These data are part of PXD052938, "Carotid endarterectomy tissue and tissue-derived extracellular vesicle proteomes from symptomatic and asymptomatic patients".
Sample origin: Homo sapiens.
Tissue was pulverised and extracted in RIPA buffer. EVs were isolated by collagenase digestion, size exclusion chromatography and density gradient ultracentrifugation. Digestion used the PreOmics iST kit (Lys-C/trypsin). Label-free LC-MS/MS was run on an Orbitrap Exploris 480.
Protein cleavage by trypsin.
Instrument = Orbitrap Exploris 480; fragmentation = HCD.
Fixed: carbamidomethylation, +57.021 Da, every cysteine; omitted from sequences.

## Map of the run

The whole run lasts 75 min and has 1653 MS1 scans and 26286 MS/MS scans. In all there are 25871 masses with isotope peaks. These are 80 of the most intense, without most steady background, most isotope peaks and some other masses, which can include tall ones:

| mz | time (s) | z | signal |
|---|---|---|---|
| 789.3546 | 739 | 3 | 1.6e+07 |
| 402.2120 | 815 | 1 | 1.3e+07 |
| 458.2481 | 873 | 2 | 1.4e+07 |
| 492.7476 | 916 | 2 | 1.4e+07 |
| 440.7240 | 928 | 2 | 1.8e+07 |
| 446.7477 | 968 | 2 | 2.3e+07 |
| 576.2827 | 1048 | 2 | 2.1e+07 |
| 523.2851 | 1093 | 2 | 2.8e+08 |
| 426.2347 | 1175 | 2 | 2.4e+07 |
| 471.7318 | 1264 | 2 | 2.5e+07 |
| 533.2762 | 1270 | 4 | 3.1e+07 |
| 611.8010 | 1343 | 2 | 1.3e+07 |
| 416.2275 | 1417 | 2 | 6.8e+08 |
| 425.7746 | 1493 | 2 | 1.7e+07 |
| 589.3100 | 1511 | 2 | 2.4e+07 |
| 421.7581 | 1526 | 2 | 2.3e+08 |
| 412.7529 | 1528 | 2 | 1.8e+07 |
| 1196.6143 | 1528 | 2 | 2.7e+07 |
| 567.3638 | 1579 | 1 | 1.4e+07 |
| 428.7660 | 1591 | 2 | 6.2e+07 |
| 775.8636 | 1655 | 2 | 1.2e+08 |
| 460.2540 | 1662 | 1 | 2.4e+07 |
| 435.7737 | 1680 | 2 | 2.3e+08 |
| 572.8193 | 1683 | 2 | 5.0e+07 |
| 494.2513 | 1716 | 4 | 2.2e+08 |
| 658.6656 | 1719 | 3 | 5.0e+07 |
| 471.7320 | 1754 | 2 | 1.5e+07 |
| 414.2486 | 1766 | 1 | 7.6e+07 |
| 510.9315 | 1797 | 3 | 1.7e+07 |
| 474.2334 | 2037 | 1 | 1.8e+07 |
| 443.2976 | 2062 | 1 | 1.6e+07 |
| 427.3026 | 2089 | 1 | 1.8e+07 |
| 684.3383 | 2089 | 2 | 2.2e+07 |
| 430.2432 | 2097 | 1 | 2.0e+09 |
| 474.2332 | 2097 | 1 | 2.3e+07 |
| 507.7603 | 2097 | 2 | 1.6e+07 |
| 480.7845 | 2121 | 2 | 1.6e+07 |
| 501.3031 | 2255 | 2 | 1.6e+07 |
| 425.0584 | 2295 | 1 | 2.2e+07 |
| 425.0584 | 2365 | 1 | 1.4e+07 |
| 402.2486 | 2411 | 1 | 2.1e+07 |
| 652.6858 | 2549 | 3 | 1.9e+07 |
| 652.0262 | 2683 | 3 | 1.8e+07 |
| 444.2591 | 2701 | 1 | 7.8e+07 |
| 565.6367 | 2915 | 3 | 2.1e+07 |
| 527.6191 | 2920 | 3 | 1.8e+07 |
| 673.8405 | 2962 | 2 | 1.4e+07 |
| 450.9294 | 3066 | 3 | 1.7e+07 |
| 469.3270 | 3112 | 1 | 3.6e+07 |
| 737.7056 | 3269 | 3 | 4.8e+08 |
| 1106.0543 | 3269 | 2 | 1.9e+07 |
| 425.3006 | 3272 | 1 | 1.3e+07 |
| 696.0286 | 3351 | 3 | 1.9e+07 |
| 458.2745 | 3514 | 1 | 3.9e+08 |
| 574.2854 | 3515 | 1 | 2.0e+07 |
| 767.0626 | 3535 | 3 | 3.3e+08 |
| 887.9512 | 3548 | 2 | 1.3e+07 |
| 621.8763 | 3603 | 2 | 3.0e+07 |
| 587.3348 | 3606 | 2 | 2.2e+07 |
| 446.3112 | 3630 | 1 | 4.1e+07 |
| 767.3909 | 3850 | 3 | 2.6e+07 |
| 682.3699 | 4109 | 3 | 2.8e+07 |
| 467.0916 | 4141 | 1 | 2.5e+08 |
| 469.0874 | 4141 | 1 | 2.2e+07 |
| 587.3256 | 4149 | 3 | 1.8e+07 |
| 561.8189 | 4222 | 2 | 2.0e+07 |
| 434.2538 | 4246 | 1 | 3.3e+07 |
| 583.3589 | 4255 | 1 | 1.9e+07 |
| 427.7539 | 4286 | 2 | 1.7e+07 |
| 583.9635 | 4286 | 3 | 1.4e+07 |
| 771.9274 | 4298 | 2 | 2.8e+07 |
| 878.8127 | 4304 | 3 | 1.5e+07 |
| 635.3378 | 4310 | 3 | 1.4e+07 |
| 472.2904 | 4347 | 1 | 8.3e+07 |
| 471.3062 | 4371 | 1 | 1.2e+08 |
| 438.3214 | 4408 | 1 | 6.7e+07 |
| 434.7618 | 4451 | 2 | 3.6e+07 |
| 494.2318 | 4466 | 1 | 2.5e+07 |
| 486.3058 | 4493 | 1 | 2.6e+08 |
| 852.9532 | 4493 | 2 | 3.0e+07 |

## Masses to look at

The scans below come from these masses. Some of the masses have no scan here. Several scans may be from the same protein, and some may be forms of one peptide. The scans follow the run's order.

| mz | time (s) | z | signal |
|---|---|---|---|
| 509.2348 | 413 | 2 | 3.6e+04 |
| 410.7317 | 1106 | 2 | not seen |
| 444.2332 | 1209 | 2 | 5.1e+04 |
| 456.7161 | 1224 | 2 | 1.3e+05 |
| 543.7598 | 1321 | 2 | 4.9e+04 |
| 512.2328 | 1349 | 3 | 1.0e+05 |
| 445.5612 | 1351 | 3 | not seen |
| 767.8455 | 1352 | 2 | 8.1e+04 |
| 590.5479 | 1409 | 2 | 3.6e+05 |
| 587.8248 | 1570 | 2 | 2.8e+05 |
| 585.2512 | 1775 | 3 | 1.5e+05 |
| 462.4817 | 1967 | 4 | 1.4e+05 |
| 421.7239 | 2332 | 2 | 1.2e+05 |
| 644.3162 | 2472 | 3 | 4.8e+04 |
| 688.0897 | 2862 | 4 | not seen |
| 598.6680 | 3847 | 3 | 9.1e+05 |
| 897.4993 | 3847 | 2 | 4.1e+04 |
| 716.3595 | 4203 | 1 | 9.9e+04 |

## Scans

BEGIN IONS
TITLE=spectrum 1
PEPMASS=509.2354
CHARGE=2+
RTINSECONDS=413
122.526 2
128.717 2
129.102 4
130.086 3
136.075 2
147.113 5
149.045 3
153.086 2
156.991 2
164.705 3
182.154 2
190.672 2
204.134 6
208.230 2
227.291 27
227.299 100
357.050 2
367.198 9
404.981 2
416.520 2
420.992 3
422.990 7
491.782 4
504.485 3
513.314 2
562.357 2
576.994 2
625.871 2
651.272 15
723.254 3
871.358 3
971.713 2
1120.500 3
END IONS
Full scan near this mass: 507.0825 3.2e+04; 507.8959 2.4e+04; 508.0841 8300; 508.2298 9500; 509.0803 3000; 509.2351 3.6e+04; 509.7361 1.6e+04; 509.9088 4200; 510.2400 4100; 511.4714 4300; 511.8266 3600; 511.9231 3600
Top candidate: YRSEDYGK - uncertain, 60%; alternatively none of these - uncertain, 40%
From: Sortilin (SORT1, Q99523), if the peptide is right
Interpreted peaks: 129.102: y1-H2O; 130.086: y1-NH3; 136.075: imm. Y; 147.113: y1; 204.134: y2; 367.198: y3; 651.272: b5; 871.358: b7

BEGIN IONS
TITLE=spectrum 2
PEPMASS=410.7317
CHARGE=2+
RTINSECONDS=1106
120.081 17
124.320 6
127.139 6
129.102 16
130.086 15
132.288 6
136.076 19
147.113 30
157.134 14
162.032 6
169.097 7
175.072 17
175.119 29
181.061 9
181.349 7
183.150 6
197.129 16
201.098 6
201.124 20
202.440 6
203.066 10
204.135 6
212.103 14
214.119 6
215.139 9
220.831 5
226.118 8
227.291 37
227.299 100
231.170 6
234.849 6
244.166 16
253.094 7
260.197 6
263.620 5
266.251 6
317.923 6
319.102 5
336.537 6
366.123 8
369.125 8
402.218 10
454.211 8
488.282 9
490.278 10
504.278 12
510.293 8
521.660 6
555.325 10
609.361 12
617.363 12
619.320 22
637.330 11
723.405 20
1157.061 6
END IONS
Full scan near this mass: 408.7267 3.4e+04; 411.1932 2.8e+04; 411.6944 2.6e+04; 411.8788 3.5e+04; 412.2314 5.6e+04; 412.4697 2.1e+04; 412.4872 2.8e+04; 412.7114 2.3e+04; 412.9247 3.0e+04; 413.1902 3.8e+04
Top candidate: PNVYSIK - secure, 98%
From: Integrin alpha-V (ITGAV, P06756)
Interpreted peaks: 129.102: y1-H2O; 130.086: y1-NH3; 136.076: imm. Y; 147.113: y1; 212.103: b2; 260.197: y2; 402.218: parent-NH3++; 510.293: y4; 609.361: y5; 723.405: y6

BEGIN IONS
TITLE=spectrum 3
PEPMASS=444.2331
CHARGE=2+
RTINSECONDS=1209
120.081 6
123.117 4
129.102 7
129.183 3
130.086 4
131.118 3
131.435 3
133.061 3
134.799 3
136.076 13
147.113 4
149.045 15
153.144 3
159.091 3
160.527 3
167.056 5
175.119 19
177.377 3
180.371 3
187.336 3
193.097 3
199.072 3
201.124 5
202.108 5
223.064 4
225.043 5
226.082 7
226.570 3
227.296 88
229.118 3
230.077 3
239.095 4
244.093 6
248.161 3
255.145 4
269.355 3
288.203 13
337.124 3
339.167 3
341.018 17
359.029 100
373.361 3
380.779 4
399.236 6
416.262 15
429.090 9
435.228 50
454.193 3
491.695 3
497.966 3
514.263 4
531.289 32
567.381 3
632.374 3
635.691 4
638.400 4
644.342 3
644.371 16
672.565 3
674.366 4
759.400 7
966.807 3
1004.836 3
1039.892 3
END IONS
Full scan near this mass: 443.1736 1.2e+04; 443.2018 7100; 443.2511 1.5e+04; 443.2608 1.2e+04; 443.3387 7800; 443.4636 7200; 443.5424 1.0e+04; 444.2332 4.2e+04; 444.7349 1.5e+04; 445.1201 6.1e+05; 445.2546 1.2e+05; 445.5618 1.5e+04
Top candidate: QDLDQLR - secure, 99%
From: Inositol 1,4,5-trisphosphate-gated calcium channel ITPR1 (ITPR1, Q14643)
Interpreted peaks: 175.119: y1; 226.082: b2-H2O; 244.093: b2; 288.203: y2; 339.167: b3-H2O; 399.236: y3-NH3; 416.262: y3; 435.228: parent-H2O++; 454.193: b4-H2O; 514.263: y4-NH3; 531.289: y4; 644.371: y5; 759.400: y6

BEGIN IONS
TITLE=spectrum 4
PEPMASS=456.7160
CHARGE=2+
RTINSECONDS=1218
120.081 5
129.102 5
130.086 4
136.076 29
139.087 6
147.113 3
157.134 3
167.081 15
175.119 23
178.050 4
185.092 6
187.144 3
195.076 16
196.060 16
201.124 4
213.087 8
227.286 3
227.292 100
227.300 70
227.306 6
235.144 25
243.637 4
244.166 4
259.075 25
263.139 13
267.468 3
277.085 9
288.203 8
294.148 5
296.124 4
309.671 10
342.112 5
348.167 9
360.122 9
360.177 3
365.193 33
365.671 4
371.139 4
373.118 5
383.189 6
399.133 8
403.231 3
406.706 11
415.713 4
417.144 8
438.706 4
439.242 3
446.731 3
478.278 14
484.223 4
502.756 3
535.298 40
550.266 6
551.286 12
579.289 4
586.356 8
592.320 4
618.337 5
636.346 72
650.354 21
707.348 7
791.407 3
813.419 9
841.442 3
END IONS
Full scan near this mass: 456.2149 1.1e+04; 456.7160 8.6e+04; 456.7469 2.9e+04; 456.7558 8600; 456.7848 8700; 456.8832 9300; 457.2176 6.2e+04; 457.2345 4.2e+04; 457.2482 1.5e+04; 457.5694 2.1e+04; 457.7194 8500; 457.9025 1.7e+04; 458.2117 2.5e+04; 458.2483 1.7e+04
Top candidate: EM(ox)TGIW(kyn)R - favoured, 75%; alternatively EM(ox)TGLW(kyn)R - outside chance, 15%
I/L variants: identical fragment masses.
From: Chloride intracellular channel protein 4 (CLIC4, Q9Y696) (or a close relative)
Interpreted peaks for the first candidate: 175.119: y1; 213.087: b2-CH4SO; 259.075: b2-H2O; 277.085: b2; 309.671: y5-H2O++; 348.167: y2-NH3; 360.122: b3-H2O; 365.193: y2; 383.189: y6-H2O++; 417.144: b4-H2O; 478.278: y3; 535.298: y4; 618.337: y5-H2O; 636.346: y5

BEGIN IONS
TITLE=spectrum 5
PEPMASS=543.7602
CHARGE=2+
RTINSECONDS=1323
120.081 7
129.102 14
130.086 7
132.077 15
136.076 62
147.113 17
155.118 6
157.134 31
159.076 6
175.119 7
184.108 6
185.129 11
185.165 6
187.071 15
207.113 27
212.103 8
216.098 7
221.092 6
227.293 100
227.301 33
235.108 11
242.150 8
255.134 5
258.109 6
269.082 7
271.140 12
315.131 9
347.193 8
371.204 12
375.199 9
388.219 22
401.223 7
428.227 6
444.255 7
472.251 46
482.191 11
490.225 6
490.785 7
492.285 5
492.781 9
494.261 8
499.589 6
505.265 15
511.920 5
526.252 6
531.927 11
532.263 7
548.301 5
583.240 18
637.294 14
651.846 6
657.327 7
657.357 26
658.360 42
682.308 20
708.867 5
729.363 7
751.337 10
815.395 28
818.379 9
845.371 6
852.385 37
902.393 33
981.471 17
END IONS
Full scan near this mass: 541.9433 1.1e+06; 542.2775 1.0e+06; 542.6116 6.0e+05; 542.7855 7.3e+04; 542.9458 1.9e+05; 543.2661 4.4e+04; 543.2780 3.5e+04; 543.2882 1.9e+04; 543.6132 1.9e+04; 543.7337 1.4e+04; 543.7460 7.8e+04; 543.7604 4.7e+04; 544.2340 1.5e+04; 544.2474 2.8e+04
Top candidate: ALGYVTGDM(diox)K - probable, 85%; alternatively none of these - outside chance, 15%
From: Urea transporter 1 (SLC14A1, Q13336)
Interpreted peaks: 129.102: y1-H2O; 130.086: y1-NH3; 136.076: imm. Y; 147.113: y1; 157.134: a2; 185.129: b2; 242.150: b3; 482.191: y4; 583.240: y5; 682.308: y6; 845.371: y7; 902.393: y8

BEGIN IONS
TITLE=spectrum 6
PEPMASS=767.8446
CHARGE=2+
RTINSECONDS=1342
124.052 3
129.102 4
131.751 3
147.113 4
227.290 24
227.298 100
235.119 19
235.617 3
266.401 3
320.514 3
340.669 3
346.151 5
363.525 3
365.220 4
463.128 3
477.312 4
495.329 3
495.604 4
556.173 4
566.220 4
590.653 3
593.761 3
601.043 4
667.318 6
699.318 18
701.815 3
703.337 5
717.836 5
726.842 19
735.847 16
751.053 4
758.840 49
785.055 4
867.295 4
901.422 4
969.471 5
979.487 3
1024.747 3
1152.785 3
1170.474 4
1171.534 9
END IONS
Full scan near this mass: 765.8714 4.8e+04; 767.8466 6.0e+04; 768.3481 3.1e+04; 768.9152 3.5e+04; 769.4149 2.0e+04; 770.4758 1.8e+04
Top candidate: HPESN(deam)TAGM(ox)DIFAK - favoured, 75%; alternatively none of these - outside chance, 25%
From: Chloride intracellular channel protein 4 (CLIC4, Q9Y696), if the peptide is right
Interpreted peaks: 129.102: y1-H2O; 147.113: y1; 235.119: b2; 346.151: b3-H2O; 365.220: y3; 566.220: b5; 667.318: y13-CH4SO++; 699.318: y13++; 735.847: parent-CH4SO++; 758.840: parent-H2O++; 969.471: y9; 1170.474: b11; 1171.534: y11

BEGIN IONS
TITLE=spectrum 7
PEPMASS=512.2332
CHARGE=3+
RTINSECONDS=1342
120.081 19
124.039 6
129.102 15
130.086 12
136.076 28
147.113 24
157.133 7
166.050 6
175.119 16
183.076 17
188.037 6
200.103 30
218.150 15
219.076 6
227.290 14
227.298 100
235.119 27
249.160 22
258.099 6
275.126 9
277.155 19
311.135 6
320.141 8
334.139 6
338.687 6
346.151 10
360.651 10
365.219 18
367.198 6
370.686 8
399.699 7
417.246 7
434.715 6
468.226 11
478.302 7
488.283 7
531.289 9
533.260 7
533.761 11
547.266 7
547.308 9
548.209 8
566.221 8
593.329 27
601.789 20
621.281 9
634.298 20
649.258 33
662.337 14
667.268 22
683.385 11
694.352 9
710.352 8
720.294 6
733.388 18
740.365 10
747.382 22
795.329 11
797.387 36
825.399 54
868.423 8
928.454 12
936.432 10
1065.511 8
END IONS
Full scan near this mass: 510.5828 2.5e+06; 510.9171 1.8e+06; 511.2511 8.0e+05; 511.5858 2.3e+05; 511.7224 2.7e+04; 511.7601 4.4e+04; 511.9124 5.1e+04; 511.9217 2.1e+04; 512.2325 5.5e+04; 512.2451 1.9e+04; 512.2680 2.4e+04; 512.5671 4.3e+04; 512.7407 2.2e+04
Top candidate: HPESN(deam)TAGM(ox)DIFAK - probable, 95%
From: Chloride intracellular channel protein 4 (CLIC4, Q9Y696)
Interpreted peaks: 120.081: imm. F; 129.102: y1-H2O; 130.086: y1-NH3; 147.113: y1; 218.150: y2; 235.119: b2; 334.139: b6++; 338.687: y6-CH4SO++; 346.151: b3-H2O; 360.651: b7-H2O++; 365.219: y3; 370.686: y6++; 434.715: y8++; 478.302: y4; 548.209: b5-H2O; 566.221: b5; 593.329: y5; 649.258: b6-H2O; 667.268: b6; 720.294: b7-H2O; 733.388: y7-CH4SO; 740.365: y6; 795.329: b8; 797.387: y7; 868.423: y8

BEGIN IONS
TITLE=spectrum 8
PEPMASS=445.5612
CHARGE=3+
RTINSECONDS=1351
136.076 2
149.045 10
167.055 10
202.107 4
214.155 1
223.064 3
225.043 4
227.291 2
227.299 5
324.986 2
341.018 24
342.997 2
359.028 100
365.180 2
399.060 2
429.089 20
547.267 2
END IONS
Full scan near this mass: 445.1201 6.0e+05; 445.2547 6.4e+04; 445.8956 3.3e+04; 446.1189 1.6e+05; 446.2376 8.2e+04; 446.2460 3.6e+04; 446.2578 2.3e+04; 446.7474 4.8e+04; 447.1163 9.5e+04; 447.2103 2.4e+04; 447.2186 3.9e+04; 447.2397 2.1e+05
Top candidate: QIPFDTTNN(deam)RK - outside chance, 10%; alternatively QIPFDTTN(deam)NRK - outside chance, 10%; alternatively QIPFDTTNNR(cit)K - outside chance, 10%; alternatively none of these - favoured, 70%
Localization is not certain.
From: Integrin alpha-8 (ITGA8, P53708), if the peptide is right
Interpreted peaks for the first candidate: 214.155: a2; 365.180: y9+++; 547.267: y9++

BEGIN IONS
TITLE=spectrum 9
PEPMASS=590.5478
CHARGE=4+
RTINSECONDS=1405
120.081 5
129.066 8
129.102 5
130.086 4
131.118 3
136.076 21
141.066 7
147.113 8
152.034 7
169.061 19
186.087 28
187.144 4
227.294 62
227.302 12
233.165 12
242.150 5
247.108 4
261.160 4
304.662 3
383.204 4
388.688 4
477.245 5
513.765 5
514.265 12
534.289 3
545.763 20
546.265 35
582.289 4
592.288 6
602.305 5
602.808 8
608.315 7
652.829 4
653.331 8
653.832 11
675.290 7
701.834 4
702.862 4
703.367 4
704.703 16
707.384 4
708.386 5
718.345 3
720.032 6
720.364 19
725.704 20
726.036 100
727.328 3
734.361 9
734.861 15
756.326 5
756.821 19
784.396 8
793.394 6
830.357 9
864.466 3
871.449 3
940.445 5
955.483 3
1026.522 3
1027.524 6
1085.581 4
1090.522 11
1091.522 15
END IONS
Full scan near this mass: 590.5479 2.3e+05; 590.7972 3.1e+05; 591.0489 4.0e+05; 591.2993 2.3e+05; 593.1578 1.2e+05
Top candidate: GQPREPQVYTLPPSREEM(ox)TK - uncertain, 40%; alternatively none of these - uncertain, 60%
From: Immunoglobulin heavy constant gamma 2 (IGHG2, P01859) (or a close relative), if the peptide is right
Interpreted peaks: 129.102: y1-H2O; 130.086: y1-NH3; 136.076: imm. Y; 147.113: y1; 169.061: b2-NH3; 186.087: b2; 383.204: int(PRE); 388.688: b7-NH3++; 513.765: y9-CH4SO++; 545.763: y9++; 602.305: y10++; 608.315: int(PREPQ); 652.829: y11++; 707.384: int(PREPQV); 734.361: y12++; 734.861: y12++ isotope; 793.394: b7; 1026.522: y9-CH4SO; 1090.522: y9; 1091.522: y9 isotope

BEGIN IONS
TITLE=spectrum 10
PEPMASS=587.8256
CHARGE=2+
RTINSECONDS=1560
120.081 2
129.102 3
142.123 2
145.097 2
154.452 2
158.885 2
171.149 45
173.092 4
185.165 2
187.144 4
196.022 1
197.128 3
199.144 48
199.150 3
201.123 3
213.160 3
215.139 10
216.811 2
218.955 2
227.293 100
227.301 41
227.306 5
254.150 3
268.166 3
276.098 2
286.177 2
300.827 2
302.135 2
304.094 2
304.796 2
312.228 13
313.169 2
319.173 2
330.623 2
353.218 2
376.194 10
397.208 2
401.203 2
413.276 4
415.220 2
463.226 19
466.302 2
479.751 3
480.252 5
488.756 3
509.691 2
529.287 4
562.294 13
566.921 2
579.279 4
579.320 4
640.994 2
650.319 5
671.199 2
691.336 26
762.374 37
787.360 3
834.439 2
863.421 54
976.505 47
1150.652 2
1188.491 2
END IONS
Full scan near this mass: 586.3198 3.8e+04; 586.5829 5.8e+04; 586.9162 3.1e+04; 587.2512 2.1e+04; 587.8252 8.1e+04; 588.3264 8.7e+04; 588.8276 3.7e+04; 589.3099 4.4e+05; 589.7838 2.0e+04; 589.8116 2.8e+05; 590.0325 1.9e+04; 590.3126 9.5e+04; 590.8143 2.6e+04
Top candidate: VVLTAEVSGGSR - secure, 99%
From: Sortilin (SORT1, Q99523)
Interpreted peaks: 145.097: int(TA-CO); 171.149: a2; 173.092: int(TA); 185.165: int(VL-CO); 187.144: int(LT-CO); 197.128: int(LT-H2O); 199.144: b2; 213.160: int(VL); 215.139: int(LT); 268.166: int(LTA-H2O); 286.177: int(LTA); 302.135: int(TAE); 312.228: b3; 319.173: y3; 376.194: y4; 401.203: int(TAEV); 413.276: b4; 415.220: int(LTAE); 463.226: y5; 466.302: b5-H2O; 479.751: y10-H2O++; 488.756: y10++; 529.287: y11-H2O++; 562.294: y6; 691.336: y7; 762.374: y8; 863.421: y9; 976.505: y10

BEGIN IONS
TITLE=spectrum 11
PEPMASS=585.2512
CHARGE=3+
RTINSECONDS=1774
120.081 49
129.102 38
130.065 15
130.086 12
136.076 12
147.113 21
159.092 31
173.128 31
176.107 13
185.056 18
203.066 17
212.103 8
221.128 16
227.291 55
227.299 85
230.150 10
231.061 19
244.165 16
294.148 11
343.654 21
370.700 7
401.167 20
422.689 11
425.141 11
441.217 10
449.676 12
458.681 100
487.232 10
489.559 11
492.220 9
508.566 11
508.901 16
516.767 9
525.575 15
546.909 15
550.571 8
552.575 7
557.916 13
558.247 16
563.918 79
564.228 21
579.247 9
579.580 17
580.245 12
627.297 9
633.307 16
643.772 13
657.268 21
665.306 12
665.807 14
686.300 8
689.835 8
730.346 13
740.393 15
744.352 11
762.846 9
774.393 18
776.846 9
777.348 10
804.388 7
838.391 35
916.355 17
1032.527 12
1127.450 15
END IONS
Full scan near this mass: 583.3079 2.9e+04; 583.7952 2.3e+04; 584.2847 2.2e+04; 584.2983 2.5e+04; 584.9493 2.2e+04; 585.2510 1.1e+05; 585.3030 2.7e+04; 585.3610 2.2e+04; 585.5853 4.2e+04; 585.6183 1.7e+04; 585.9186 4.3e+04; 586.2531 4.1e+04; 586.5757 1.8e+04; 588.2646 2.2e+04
Top candidate: N(deam)DGHYRGDPNWFM(ox)K - probable, 90%
From: Transgelin (TAGLN, Q01995)
Interpreted peaks: 120.081: imm. F; 129.102: y1-H2O; 130.086: y1-NH3; 136.076: imm. Y; 147.113: y1; 159.092: imm. W; 203.066: a2; 230.150: y2-CH4SO; 231.061: b2; 294.148: y2; 401.167: b7++; 425.141: b4; 441.217: y3; 449.676: b8-H2O++; 458.681: b8++; 489.559: y11+++; 492.220: int(YRGD); 508.566: y12+++; 508.901: y12+++ isotope; 546.909: y13+++; 563.918: parent-CH4SO+++; 564.228: b10++; 579.247: parent-H2O+++; 579.580: parent-NH3+++; 627.297: y4; 633.307: y10-CH4SO++; 657.268: b11++; 665.306: y10++; 665.807: y10++ isotope; 774.393: y6-CH4SO; 838.391: y6; 916.355: b8; 1127.450: b10

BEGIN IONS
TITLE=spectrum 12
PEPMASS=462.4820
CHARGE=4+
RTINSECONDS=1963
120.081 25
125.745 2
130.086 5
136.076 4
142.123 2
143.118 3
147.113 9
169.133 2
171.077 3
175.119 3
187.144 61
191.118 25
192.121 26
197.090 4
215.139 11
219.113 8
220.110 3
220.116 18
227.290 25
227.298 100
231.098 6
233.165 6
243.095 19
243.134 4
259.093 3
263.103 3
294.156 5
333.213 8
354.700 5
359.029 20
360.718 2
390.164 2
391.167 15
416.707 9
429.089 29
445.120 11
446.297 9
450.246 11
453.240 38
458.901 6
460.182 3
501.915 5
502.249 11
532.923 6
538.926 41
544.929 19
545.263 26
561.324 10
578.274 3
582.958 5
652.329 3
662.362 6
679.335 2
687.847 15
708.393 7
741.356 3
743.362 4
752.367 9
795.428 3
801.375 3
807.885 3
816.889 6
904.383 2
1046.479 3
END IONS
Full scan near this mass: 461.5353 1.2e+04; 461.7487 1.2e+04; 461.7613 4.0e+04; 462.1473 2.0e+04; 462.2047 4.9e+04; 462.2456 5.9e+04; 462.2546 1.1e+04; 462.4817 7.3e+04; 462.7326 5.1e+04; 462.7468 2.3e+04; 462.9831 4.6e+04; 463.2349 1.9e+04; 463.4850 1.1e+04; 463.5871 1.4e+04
Top candidate: TLEEAIRSDTSGHFQR - secure, 99%
From: Annexin A11 (ANXA11, P50995)
Interpreted peaks: 120.081: imm. F; 175.119: y1; 187.144: a2; 215.139: b2; 294.156: y4++; 416.707: y7++; 450.246: y3; 458.901: y12+++; 501.915: y13+++; 544.929: y14+++; 545.263: y14+++ isotope; 652.329: y11++; 679.335: y12-NH3++; 687.847: y12++; 743.362: y13-H2O++; 752.367: y13++; 807.885: y14-H2O++; 816.889: y14++
Further peaks fit a co-eluting peptide: QSFDLSVK (2+, m/z 462.25): 147.113: y1; 333.213: y3; 446.297: y4; 561.324: y5; 708.393: y6; 795.428: y7

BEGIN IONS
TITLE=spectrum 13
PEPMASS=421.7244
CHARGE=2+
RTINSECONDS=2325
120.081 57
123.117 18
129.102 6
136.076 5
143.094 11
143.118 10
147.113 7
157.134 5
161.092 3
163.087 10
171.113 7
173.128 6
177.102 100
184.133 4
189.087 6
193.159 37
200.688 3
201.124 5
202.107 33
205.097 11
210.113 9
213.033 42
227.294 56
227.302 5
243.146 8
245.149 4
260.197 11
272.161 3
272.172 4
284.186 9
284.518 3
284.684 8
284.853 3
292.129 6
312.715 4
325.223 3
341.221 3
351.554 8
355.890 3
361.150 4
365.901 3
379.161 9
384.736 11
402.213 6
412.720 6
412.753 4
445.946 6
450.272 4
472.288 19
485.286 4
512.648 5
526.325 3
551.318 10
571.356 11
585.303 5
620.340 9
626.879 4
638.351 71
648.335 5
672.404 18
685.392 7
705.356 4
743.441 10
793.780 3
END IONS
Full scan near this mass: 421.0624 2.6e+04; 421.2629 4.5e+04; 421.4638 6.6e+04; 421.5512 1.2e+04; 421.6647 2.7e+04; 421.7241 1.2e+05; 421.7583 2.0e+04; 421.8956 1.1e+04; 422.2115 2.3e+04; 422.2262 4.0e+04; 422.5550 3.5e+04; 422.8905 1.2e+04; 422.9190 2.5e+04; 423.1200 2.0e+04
Top candidate: GFSTW(kyn)LK - probable, 90%
From: Moesin (MSN, P26038)
Interpreted peaks: 120.081: imm. F; 129.102: y1-H2O; 147.113: y1; 177.102: a2; 205.097: b2; 260.197: y2; 292.129: b3; 361.150: int(STW(kyn)-H2O); 379.161: int(STW(kyn)); 412.720: parent-H2O++; 450.272: y3; 551.318: y4; 620.340: y5-H2O; 638.351: y5

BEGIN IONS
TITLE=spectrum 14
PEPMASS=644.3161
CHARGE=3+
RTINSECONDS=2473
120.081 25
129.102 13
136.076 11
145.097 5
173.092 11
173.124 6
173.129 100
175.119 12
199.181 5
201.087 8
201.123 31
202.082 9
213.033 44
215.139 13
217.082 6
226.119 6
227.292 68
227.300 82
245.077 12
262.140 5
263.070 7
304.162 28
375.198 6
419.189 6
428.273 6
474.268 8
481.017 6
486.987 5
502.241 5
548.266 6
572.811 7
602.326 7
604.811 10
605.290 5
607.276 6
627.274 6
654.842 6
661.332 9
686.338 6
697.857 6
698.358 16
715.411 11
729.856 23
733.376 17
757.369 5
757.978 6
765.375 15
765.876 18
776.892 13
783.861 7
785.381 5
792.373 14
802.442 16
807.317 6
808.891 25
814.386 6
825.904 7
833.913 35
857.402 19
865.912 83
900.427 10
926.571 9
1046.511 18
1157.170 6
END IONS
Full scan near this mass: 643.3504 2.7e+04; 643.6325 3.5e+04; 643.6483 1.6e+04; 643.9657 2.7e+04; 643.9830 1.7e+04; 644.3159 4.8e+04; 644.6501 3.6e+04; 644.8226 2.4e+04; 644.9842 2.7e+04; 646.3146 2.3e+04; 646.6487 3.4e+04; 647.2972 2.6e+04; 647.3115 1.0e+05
Top candidate: SLNSASYLYEVM(ox)ERPR - secure, 99%
From: Chondroitin sulfate proteoglycan 4 (CSPG4, Q6UVK1)
Interpreted peaks: 136.076: imm. Y; 173.129: a2; 175.119: y1; 201.123: b2; 428.273: y3; 548.266: y8++; 572.811: y9-CH4SO++; 604.811: y9++; 686.338: y10++; 697.857: y11-CH4SO++; 729.856: y11++; 733.376: y12-CH4SO++; 765.375: y12++; 765.876: y12++ isotope; 776.892: y13-CH4SO++; 808.891: y13++; 833.913: y14-CH4SO++; 857.402: y14-NH3++; 865.912: y14++

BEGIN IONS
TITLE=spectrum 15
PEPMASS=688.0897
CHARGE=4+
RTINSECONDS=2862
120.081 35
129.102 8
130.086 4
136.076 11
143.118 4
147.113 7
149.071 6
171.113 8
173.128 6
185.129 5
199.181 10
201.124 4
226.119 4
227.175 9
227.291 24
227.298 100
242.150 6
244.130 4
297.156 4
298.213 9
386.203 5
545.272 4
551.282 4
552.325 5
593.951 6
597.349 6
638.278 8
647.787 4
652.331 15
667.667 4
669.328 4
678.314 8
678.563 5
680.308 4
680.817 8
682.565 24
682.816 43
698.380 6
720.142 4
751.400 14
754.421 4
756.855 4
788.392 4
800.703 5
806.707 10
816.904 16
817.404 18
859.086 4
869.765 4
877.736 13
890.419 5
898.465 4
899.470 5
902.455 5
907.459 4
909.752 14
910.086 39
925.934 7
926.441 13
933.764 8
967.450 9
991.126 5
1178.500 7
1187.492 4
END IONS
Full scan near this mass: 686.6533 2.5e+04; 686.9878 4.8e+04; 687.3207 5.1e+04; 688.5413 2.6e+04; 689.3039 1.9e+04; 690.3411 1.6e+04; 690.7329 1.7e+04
Top candidate: ITEEERHVQDQPLGM(ox)AFVTFQEK isolated at M+1 - probable, 90%
From: Mechanosensitive cation channel TMEM63A (TMEM63A, O94886)
Interpreted peaks: 120.081: imm. F; 129.102: y1-H2O; 130.086: y1-NH3; 147.113: y1; 386.203: y3-H2O; 551.282: y4; 593.951: b15+++; 652.331: y5; 751.400: y6; 788.392: b13++; 816.904: b14++; 817.404: b14++ isotope; 890.419: b15++; 898.465: y7; 899.470: y7 isotope; 925.934: b16++; 926.441: b16++ isotope

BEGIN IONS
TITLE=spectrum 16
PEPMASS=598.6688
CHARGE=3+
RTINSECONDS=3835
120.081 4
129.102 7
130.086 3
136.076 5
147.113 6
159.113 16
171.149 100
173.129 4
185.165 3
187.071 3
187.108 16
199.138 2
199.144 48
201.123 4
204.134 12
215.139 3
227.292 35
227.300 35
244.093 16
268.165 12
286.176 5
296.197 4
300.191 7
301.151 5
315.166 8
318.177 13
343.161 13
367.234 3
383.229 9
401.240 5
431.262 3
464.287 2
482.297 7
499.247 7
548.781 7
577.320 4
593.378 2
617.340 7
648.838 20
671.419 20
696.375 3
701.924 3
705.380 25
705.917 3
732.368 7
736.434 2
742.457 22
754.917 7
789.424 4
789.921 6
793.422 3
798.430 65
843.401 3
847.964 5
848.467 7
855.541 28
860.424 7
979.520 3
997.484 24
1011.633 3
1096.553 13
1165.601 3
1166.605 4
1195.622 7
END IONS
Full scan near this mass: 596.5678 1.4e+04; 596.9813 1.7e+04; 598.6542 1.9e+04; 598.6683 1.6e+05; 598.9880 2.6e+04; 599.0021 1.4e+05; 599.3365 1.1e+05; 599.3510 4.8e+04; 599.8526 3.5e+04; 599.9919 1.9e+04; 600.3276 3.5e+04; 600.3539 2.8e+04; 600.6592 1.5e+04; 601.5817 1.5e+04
Top candidate: VVSVLTVVHQDWLNGK - secure, 99%
From: Immunoglobulin heavy constant gamma 2 (IGHG2, P01859)
Interpreted peaks: 129.102: y1-H2O; 130.086: y1-NH3; 147.113: y1; 171.149: a2; 173.129: int(TV-CO); 187.108: y2-NH3; 199.144: b2; 201.123: int(TV); 204.134: y2; 215.139: int(LT); 268.165: b3-H2O; 286.176: b3; 300.191: int(SVL); 301.151: y3-NH3; 318.177: y3; 367.234: b4-H2O; 401.240: int(SVLT); 431.262: y4; 499.247: y8++; 548.781: y9++; 617.340: y5; 648.838: y11++; 696.375: y12-H2O++; 705.380: y12++; 732.368: y6; 754.917: y13++; 789.424: y14-H2O++; 789.921: y14-NH3++; 798.430: y14++; 843.401: y7-NH3; 847.964: y15++; 848.467: y15++ isotope; 860.424: y7; 997.484: y8; 1096.553: y9; 1195.622: y10
Further peaks fit a co-eluting peptide: DAGVIAGLNVLR (2+, m/z 599.35): 187.071: b2; 244.093: b3; 343.161: b4; 671.419: y6; 742.457: y7; 855.541: y8; 1011.633: y10

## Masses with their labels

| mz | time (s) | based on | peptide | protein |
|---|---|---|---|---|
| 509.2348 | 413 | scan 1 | YRSEDYGK (uncertain) | SORT1, if the peptide is right |
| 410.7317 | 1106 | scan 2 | PNVYSIK | ITGAV |
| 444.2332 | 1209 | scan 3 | QDLDQLR | ITPR1 |
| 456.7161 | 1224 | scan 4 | EM(ox)TGIW(kyn)R (I or L uncertain) | CLIC4 (or a close relative) |
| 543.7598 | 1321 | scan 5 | ALGYVTGDM(diox)K | SLC14A1 |
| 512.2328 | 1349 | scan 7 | HPESN(deam)TAGM(ox)DIFAK | CLIC4 |
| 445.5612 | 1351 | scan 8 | QIPFDTTNN(deam)RK (only a guess) | ITGA8, if the peptide is right |
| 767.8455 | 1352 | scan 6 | HPESN(deam)TAGM(ox)DIFAK (uncertain) | CLIC4, if the peptide is right |
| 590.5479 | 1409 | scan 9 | GQPREPQVYTLPPSREEM(ox)TK (only a guess) | IGHG2 (or a close relative), if the peptide is right |
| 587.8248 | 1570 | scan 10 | VVLTAEVSGGSR | SORT1 |
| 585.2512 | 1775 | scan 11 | N(deam)DGHYRGDPNWFM(ox)K | TAGLN |
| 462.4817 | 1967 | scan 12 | TLEEAIRSDTSGHFQR | ANXA11 |
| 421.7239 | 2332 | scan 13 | GFSTW(kyn)LK | MSN |
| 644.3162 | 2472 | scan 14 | SLNSASYLYEVM(ox)ERPR | CSPG4 |
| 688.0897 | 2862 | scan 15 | ITEEERHVQDQPLGM(ox)AFVTFQEK isolated at M+1 | TMEM63A |
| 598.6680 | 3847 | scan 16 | VVSVLTVVHQDWLNGK | IGHG2 |
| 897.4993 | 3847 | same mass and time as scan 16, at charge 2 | VVSVLTVVHQDWLNGK | IGHG2 |
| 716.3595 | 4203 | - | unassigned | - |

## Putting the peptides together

- Scans 4 and 7: 2 peptides of Chloride intracellular channel protein 4 (CLIC4, Q9Y696). These scans cover residues 111-124 and 213-219 of its 253 residues. 1 of the peptides could also come from a close relative. Scan 6 may belong here too.